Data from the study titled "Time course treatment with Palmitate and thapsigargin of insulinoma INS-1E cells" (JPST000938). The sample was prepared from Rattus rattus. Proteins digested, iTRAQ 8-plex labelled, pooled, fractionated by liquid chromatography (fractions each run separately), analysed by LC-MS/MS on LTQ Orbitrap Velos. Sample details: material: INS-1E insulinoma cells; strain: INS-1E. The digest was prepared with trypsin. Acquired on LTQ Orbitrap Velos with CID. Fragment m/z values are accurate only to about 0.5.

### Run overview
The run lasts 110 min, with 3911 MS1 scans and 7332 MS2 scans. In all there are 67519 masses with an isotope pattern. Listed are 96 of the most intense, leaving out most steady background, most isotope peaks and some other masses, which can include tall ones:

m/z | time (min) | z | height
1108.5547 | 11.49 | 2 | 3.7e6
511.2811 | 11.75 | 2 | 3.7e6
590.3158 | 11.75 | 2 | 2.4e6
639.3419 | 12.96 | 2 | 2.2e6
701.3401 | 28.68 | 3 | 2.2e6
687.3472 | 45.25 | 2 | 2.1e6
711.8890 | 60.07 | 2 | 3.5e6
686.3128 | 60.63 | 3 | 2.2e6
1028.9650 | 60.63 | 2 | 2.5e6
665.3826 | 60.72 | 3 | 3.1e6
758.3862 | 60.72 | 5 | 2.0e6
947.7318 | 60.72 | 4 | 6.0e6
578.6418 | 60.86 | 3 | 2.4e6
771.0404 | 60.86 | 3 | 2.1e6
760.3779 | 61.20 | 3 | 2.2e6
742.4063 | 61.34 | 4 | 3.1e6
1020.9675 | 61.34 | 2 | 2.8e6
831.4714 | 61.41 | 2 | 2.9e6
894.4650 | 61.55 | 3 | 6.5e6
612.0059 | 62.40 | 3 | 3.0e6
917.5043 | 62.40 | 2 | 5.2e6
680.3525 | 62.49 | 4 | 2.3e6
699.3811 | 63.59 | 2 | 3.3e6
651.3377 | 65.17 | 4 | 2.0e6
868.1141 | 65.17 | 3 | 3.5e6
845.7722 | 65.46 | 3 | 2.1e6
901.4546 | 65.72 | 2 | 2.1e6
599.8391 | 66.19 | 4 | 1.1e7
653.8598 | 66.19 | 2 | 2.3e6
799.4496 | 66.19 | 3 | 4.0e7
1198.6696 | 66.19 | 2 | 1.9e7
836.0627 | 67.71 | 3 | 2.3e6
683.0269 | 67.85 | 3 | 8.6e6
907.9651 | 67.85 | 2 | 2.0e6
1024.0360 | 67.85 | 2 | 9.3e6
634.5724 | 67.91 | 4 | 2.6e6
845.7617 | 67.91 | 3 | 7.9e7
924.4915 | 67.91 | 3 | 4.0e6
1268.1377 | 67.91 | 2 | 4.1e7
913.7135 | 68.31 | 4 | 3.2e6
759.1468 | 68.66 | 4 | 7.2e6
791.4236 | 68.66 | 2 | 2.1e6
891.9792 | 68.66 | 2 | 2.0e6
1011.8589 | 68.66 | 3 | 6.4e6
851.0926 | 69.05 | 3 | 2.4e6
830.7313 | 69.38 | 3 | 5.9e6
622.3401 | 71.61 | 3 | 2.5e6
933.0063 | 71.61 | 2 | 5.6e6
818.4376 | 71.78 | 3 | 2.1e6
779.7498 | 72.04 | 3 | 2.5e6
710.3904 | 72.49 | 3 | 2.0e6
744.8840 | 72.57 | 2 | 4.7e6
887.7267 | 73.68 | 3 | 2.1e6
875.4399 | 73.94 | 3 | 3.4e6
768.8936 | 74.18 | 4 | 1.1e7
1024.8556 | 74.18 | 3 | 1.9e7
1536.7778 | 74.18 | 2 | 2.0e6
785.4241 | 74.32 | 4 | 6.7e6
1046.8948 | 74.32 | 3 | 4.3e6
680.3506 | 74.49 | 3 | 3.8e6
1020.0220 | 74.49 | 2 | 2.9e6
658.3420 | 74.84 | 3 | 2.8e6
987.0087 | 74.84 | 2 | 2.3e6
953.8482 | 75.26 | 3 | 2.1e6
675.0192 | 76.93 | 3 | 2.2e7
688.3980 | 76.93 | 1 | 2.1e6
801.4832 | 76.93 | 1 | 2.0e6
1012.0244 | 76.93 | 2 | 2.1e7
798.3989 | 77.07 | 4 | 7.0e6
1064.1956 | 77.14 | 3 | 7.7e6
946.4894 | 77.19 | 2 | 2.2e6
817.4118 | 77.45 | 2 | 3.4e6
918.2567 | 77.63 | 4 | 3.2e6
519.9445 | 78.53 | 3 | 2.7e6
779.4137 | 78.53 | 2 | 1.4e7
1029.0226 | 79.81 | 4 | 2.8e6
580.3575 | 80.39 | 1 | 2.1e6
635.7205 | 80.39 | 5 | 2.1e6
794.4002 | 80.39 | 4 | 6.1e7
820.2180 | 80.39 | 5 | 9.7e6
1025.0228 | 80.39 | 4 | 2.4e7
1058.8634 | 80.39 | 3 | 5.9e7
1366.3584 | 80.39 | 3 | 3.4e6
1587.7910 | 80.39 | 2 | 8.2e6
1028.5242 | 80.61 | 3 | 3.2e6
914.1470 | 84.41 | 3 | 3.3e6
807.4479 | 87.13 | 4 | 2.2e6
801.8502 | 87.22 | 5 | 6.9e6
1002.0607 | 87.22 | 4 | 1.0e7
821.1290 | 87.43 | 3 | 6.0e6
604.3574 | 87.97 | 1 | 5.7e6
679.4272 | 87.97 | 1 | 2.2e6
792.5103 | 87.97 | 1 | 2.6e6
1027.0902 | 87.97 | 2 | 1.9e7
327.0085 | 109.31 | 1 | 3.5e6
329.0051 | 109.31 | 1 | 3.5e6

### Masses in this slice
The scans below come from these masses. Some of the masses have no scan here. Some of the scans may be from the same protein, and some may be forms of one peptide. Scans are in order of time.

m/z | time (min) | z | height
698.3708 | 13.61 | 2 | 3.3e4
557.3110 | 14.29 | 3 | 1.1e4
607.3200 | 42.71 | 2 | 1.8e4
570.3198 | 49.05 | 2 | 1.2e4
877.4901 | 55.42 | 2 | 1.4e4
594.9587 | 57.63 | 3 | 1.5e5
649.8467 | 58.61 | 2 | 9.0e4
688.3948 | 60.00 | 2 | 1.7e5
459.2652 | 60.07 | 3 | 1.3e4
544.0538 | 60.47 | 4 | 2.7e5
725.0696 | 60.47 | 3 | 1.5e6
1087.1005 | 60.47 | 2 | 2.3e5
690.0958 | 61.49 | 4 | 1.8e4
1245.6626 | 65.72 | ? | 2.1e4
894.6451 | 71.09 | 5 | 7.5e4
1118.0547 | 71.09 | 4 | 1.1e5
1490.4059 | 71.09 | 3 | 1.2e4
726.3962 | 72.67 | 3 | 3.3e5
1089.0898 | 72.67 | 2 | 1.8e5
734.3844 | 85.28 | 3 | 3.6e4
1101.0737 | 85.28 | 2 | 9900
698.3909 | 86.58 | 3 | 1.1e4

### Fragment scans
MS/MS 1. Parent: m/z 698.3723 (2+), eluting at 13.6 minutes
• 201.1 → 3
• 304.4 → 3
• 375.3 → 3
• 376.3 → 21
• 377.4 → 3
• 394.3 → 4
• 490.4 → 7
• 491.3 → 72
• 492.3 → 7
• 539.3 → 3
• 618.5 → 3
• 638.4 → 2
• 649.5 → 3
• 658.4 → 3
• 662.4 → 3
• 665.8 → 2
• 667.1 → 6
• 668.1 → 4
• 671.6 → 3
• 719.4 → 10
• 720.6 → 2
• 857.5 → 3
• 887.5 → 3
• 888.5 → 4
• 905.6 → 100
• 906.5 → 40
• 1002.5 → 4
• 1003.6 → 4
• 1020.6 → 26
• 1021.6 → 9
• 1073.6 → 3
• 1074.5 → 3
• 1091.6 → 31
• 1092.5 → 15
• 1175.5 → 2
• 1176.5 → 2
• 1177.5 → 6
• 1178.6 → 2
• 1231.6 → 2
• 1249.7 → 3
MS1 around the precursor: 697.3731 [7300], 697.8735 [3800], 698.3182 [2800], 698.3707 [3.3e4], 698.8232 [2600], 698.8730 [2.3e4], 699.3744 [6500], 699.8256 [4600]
Call: (+304.21)-AN(+0.98)GETSVGTVR
Confidence: 98%
Explained peaks: {"y3": 375.3, "y6": 618.5, "y7": 719.4, "y9": 905.6, "y10": 1020.6, "b1": 376.3, "b2": 491.3, "b8": 1021.6, "y9-H2O": 887.5, "y9-NH3": 888.5, "y10-H2O": 1002.5, "a4": 649.5, "b1 13C": 377.4, "b2 13C": 492.3, "y7 13C": 720.6, "y9 13C": 906.5}

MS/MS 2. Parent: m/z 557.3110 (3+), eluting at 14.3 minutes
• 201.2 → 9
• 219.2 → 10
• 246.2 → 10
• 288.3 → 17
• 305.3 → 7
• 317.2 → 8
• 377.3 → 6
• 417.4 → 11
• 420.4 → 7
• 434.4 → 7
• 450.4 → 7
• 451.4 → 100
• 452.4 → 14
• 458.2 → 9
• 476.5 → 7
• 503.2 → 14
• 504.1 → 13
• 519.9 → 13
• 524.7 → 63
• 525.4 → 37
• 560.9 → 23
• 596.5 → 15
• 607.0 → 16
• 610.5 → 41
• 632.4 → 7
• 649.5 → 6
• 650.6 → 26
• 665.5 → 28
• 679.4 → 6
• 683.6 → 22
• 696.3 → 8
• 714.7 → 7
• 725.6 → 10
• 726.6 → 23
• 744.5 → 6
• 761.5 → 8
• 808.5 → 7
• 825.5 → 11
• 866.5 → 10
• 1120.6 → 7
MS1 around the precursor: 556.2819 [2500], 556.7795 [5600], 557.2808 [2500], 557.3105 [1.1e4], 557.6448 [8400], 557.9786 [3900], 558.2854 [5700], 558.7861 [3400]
Call: (+42.01)-AEQSDK(+304.21)DVK(+304.21)
Confidence: 99%
Explained peaks: {"y1": 451.4, "y3": 665.5, "y5²⁺": 607.0, "y6²⁺": 650.6, "y7²⁺": 714.7, "y8³⁺": 519.9, "b4": 458.2, "b6²⁺": 503.2, "b7": 1120.6, "b7²⁺": 560.9, "b8²⁺": 610.5, "y1 13C": 452.4}

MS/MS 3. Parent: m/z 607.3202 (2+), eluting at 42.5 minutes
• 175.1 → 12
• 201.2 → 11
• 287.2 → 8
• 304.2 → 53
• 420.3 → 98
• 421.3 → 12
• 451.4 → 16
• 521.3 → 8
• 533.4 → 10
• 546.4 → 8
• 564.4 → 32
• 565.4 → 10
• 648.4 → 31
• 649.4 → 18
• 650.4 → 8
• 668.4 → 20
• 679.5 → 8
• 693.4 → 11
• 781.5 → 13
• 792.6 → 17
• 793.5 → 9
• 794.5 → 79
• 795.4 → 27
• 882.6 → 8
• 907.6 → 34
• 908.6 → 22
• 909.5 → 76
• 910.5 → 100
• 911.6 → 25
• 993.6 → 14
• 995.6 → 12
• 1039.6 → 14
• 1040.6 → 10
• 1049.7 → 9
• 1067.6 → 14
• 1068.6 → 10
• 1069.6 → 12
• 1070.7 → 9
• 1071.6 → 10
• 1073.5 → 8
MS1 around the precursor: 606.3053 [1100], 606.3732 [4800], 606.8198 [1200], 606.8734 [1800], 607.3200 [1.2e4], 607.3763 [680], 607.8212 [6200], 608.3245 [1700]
Call: (+304.21)-DTFIEER
Confidence: 99%
Explained peaks: {"y1": 175.1, "y2": 304.2, "y4": 546.4, "y5": 693.4, "y6": 794.5, "b1": 420.3, "b2": 521.3, "b3": 668.4, "b4": 781.5, "b5": 910.5, "b6": 1039.6, "y2-NH3": 287.2, "a5": 882.6, "b1 13C": 421.3, "y6 13C": 795.4, "b5 13C": 911.6, "b6 13C": 1040.6}

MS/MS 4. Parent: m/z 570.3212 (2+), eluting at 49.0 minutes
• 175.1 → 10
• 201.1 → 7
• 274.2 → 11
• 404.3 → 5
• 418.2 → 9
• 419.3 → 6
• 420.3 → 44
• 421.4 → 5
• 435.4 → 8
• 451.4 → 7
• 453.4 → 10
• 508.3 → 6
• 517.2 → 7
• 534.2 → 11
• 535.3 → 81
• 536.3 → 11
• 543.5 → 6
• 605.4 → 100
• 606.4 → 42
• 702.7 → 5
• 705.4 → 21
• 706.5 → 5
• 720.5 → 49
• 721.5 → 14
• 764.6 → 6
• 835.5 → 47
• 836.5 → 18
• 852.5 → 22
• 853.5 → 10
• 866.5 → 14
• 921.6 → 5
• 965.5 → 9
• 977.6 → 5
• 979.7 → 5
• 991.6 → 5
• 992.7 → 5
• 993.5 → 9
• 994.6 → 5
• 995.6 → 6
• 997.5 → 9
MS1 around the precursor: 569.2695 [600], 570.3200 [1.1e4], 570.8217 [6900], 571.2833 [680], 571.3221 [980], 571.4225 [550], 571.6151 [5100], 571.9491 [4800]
Call: (+304.21)-DDAVFIR
Confidence: 99%
Explained peaks: {"y1": 175.1, "y3": 435.4, "y4": 534.2, "y5": 605.4, "y6": 720.5, "b1": 420.3, "b2": 535.3, "b4": 705.4, "b5": 852.5, "b6": 965.5, "b2-H2O": 517.2, "b1 13C": 421.4, "b2 13C": 536.3, "b4 13C": 706.5, "y6 13C": 721.5, "b5 13C": 853.5}

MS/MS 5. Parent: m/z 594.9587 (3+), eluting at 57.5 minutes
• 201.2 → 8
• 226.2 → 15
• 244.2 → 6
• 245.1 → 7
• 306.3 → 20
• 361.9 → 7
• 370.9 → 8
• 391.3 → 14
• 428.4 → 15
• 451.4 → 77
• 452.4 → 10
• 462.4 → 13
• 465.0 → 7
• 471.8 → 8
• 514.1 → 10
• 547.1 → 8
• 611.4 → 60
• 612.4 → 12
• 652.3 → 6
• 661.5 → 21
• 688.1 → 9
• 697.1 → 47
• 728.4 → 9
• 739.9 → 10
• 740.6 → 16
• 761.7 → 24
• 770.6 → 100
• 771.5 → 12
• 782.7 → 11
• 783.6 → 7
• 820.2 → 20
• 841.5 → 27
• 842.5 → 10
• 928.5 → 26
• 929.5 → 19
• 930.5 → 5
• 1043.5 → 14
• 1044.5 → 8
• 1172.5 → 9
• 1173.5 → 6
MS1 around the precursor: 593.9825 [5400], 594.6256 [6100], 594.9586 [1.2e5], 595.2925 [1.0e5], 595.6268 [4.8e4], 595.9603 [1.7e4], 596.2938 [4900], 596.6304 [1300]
Call: no peptide assigned

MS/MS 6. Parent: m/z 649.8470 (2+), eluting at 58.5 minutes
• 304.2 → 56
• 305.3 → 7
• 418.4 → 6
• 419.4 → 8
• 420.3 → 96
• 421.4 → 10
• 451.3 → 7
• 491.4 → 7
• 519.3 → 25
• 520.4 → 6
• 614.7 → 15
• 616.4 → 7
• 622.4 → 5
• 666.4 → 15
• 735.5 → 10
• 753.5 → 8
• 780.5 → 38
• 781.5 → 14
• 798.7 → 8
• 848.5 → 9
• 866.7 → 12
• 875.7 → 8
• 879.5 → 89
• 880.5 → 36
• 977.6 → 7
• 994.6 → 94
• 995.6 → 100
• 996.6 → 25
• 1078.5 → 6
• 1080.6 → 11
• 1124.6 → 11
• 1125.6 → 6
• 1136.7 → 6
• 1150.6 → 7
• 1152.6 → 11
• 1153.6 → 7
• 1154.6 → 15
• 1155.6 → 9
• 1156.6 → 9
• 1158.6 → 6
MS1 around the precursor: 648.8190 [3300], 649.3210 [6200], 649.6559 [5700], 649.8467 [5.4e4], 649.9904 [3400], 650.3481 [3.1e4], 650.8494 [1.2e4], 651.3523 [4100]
Call: (+304.21)-DVFSLEER
Confidence: 99%
Explained peaks: {"y2": 304.2, "y6": 780.5, "y7": 879.5, "b1": 420.3, "b2": 519.3, "b3": 666.4, "b4": 753.5, "b5": 866.7, "b6": 995.6, "b7": 1124.6, "y5-NH3": 616.4, "b4-H2O": 735.5, "b5-H2O": 848.5, "b6-H2O": 977.6, "a2": 491.4, "b1 13C": 421.4, "b2 13C": 520.4, "y6 13C": 781.5, "y7 13C": 880.5, "b6 13C": 996.6, "b7 13C": 1125.6}

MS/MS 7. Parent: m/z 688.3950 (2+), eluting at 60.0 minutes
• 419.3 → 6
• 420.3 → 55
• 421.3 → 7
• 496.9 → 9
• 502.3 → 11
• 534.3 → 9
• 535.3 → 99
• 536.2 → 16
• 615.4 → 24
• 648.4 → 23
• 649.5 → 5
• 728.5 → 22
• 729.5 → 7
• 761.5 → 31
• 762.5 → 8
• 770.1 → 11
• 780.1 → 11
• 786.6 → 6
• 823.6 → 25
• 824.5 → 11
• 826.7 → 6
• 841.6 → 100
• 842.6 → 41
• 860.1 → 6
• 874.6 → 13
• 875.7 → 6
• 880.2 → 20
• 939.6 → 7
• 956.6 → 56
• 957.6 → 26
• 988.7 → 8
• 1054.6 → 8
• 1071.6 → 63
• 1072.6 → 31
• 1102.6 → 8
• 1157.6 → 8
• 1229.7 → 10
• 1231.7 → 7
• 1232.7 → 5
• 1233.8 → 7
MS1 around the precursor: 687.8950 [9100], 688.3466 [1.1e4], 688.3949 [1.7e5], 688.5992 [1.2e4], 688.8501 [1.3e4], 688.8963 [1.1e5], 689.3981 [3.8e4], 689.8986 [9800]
Call: (+304.21)-DDLLLNNVR
Confidence: 99%
Explained peaks: {"y4": 502.3, "y5": 615.4, "y6": 728.5, "y7": 841.6, "y8": 956.6, "b1": 420.3, "b2": 535.3, "b3": 648.4, "b4": 761.5, "b5": 874.6, "b6": 988.7, "b7": 1102.6, "y7-H2O": 823.6, "y8-NH3": 939.6, "b2 13C": 536.2, "b3 13C": 649.5, "y6 13C": 729.5, "b4 13C": 762.5, "y7 13C": 842.6, "b5 13C": 875.7, "y8 13C": 957.6}

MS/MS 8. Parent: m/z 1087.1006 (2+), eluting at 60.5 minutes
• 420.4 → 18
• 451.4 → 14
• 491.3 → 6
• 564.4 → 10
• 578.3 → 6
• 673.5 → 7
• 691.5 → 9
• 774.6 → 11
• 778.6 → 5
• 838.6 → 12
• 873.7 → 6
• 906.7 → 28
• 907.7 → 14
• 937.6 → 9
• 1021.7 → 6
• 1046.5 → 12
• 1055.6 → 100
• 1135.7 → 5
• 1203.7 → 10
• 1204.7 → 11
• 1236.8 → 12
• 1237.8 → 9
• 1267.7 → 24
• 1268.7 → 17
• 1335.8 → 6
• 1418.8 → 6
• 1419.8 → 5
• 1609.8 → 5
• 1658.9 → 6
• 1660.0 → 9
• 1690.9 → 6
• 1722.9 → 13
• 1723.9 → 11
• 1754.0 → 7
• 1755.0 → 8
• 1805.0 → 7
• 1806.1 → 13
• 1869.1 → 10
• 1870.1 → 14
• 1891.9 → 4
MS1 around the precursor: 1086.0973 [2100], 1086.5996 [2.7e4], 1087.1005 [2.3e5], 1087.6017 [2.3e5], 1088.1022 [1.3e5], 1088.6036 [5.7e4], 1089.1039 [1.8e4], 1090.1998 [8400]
Call: (+304.21)-DASLM(+15.99)VTNDGATILK(+304.21)
Confidence: 99%
Explained peaks: {"y1": 451.4, "y2": 564.4, "y4": 778.6, "y6": 906.7, "y7": 1021.7, "y9": 1236.8, "y10": 1335.8, "y14": 1754.0, "b1": 420.4, "b2": 491.3, "b3": 578.3, "b4": 691.5, "b5": 838.6, "b6": 937.6, "b9": 1267.7, "b13": 1609.8, "b14": 1722.9, "b4-H2O": 673.5, "y6 13C": 907.7, "y9 13C": 1237.8, "b9 13C": 1268.7, "b14 13C": 1723.9, "y14 13C": 1755.0}

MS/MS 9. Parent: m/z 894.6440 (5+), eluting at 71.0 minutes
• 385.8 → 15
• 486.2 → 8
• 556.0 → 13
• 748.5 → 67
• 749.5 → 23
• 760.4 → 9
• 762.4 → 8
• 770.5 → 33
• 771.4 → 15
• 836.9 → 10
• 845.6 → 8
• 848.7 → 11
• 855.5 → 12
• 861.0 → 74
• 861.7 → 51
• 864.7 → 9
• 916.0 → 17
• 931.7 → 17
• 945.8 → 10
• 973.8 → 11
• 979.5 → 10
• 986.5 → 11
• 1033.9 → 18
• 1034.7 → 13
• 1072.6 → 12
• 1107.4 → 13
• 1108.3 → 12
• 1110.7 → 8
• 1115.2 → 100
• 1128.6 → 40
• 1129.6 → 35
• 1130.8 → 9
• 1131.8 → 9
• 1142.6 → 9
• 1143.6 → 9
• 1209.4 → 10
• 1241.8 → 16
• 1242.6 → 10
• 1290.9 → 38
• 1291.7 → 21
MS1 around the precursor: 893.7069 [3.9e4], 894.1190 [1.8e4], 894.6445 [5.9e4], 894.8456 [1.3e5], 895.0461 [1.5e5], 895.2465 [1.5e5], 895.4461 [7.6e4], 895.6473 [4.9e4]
Call: (+304.21)-VQTDPPSVPIC(+57.02)DLYPNGVFPK(+304.21)GQEC(+57.02)EYPPTQDGR
Confidence: 90%
Explained peaks: {"y7": 770.5, "y7²⁺": 385.8, "y15²⁺": 1033.9, "y16²⁺": 1107.4, "y20²⁺": 1290.9, "y20³⁺": 861.0, "b4": 748.5, "b5": 845.6, "b8": 1128.6, "b8-H2O": 1110.7, "b4 13C": 749.5, "y7 13C": 771.4, "b8 13C": 1129.6}

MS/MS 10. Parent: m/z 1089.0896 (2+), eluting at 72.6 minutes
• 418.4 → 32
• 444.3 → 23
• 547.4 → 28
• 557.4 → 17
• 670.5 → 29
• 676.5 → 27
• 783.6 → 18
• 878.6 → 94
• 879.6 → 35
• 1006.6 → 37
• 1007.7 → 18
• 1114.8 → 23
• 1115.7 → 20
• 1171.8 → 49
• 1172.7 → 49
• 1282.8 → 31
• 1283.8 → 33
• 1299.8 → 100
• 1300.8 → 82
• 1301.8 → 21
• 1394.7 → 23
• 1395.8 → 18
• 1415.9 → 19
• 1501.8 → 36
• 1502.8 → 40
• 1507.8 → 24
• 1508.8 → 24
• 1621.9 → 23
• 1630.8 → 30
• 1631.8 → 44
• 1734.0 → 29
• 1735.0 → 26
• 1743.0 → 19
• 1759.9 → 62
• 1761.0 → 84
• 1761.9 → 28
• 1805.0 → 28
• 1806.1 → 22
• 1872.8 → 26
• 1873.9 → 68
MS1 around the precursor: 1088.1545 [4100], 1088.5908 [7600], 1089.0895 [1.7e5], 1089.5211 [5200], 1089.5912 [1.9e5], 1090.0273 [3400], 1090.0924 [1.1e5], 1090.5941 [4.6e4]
Call: (+304.21)-IEESDQGPYAIILAPTR
Confidence: 99%
Explained peaks: {"y4": 444.3, "y5": 557.4, "y6": 670.5, "y7": 783.6, "y10": 1114.8, "y11": 1171.8, "y12": 1299.8, "y14": 1501.8, "y15": 1630.8, "y16": 1759.9, "b1": 418.4, "b2": 547.4, "b3": 676.5, "b5": 878.6, "b6": 1006.6, "b10": 1394.7, "b11": 1507.8, "b13": 1734.0, "b14": 1805.0, "y12-NH3": 1282.8, "y16-NH3": 1743.0, "b5 13C": 879.6, "b6 13C": 1007.7, "y10 13C": 1115.7, "y12 13C": 1300.8, "b10 13C": 1395.8, "y14 13C": 1502.8, "b11 13C": 1508.8, "b13 13C": 1735.0, "y16 13C": 1761.0, "b14 13C": 1806.1}

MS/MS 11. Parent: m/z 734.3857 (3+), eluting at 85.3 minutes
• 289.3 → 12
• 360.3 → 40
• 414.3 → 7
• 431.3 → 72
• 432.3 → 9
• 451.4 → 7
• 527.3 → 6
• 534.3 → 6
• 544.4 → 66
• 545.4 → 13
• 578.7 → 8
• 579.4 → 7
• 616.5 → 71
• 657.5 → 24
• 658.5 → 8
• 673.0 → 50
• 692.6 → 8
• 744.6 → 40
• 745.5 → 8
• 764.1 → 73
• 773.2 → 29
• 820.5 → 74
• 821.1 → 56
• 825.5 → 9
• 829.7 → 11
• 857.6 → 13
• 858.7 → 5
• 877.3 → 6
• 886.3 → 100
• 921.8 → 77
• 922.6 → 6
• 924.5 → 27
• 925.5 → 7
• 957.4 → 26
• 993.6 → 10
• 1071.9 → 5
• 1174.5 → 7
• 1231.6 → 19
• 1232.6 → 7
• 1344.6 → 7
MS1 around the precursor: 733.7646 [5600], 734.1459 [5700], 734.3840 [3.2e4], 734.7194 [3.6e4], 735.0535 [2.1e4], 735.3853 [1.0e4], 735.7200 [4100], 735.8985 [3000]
Call: (+304.21)-DM(+15.99)EEVSYGLLSLLAANR
Confidence: 99%
Explained peaks: {"y2": 289.3, "y3": 360.3, "y4": 431.3, "y5": 544.4, "y6": 657.5, "y7": 744.6, "y8": 857.6, "b4": 825.5, "b5": 924.5, "b7": 1174.5, "b8": 1231.6, "b8²⁺": 616.5, "b9": 1344.6, "b9²⁺": 673.0, "b11²⁺": 773.2, "b12²⁺": 829.7, "b13²⁺": 886.3, "b14²⁺": 921.8, "b15²⁺": 957.4, "y4-NH3": 414.3, "y5-NH3": 527.3, "b6-H2O": 993.6, "b11-H2O²⁺": 764.1, "b12-H2O²⁺": 820.5, "b13-H2O²⁺": 877.3, "y4 13C": 432.3, "y5 13C": 545.4, "y6 13C": 658.5, "y7 13C": 745.5, "y8 13C": 858.7, "b5 13C": 925.5, "b8 13C": 1232.6}

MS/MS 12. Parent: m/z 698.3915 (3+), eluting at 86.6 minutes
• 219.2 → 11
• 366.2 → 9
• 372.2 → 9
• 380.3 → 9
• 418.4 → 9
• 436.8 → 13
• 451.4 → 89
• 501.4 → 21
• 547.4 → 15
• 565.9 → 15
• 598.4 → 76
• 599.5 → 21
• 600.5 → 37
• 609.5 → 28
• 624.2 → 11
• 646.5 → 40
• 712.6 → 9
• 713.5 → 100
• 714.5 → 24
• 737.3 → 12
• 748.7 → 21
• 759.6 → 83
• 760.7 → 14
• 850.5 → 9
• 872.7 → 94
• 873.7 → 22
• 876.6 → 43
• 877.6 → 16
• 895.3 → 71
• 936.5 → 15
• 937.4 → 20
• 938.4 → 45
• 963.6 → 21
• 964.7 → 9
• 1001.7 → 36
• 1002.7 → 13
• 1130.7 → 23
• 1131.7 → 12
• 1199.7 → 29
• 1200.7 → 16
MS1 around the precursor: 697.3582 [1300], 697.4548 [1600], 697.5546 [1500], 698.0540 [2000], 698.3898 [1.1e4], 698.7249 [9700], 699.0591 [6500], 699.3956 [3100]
Call: (+304.21)-LEVIIEESYDFK(+304.21)
Confidence: 99%
Explained peaks: {"y1": 451.4, "y2": 598.4, "y3": 713.5, "y4": 876.6, "y5": 963.6, "b1": 418.4, "b2": 547.4, "b3": 646.5, "b4": 759.6, "b4²⁺": 380.3, "b5": 872.7, "b6": 1001.7, "b6²⁺": 501.4, "b7": 1130.7, "b7²⁺": 565.9, "b8²⁺": 609.5, "b10²⁺": 748.7, "b8-H2O": 1199.7, "b8-H2O²⁺": 600.5, "y2 13C": 599.5, "y3 13C": 714.5, "b4 13C": 760.7, "b5 13C": 873.7, "y4 13C": 877.6, "y5 13C": 964.7, "b6 13C": 1002.7, "b7 13C": 1131.7, "b8-H2O 13C": 1200.7}

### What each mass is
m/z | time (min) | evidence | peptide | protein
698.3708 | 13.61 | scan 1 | (+304.21)-AN(+0.98)GETSVGTVR | Slc8a2
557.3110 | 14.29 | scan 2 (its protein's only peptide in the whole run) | (+42.01)-AEQSDK(+304.21)DVK(+304.21) | Cyb5a (rests on one peptide)
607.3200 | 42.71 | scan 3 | (+304.21)-DTFIEER | Cttnbp2nl
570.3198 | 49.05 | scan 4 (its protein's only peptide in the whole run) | (+304.21)-DDAVFIR | Traf4 (rests on one peptide)
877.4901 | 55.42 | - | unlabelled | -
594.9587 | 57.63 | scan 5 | unlabelled | -
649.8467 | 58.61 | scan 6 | (+304.21)-DVFSLEER | Slc24a2
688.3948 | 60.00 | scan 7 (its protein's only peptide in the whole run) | (+304.21)-DDLLLNNVR | Naxd (rests on one peptide)
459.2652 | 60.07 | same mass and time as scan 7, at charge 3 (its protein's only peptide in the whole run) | (+304.21)-DDLLLNNVR | Naxd (rests on one peptide)
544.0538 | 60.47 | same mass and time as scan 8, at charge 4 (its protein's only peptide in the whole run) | (+304.21)-DASLM(+15.99)VTNDGATILK(+304.21) | Cct2 (rests on one peptide)
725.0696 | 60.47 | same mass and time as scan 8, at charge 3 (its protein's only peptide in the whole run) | (+304.21)-DASLM(+15.99)VTNDGATILK(+304.21) | Cct2 (rests on one peptide)
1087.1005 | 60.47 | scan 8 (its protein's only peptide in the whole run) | (+304.21)-DASLM(+15.99)VTNDGATILK(+304.21) | Cct2 (rests on one peptide)
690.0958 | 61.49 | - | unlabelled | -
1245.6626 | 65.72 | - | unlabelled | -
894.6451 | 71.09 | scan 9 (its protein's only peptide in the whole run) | (+304.21)-VQTDPPSVPIC(+57.02)DLYPNGVFPK(+304.21)GQEC(+57.02)EYPPTQDGR | Metap2 (rests on one peptide)
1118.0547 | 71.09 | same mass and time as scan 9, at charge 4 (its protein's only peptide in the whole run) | (+304.21)-VQTDPPSVPIC(+57.02)DLYPNGVFPK(+304.21)GQEC(+57.02)EYPPTQDGR | Metap2 (rests on one peptide)
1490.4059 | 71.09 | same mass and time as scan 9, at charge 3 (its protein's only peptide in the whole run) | (+304.21)-VQTDPPSVPIC(+57.02)DLYPNGVFPK(+304.21)GQEC(+57.02)EYPPTQDGR | Metap2 (rests on one peptide)
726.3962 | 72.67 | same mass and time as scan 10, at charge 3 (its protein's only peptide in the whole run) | (+304.21)-IEESDQGPYAIILAPTR | Ddx23 (rests on one peptide)
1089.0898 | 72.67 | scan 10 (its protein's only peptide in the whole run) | (+304.21)-IEESDQGPYAIILAPTR | Ddx23 (rests on one peptide)
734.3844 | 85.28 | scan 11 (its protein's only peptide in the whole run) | (+304.21)-DM(+15.99)EEVSYGLLSLLAANR | Spc24 (rests on one peptide)
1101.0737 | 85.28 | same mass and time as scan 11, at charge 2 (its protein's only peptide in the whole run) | (+304.21)-DM(+15.99)EEVSYGLLSLLAANR | Spc24 (rests on one peptide)
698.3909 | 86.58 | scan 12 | (+304.21)-LEVIIEESYDFK(+304.21) | Slc8a2

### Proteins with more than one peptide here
- Scans 1 and 12: 2 peptides of Sodium/calcium exchanger 2 (Slc8a2, P48768, Rattus norvegicus). These scans cover residues 112-122 and 659-670 of its 921 residues.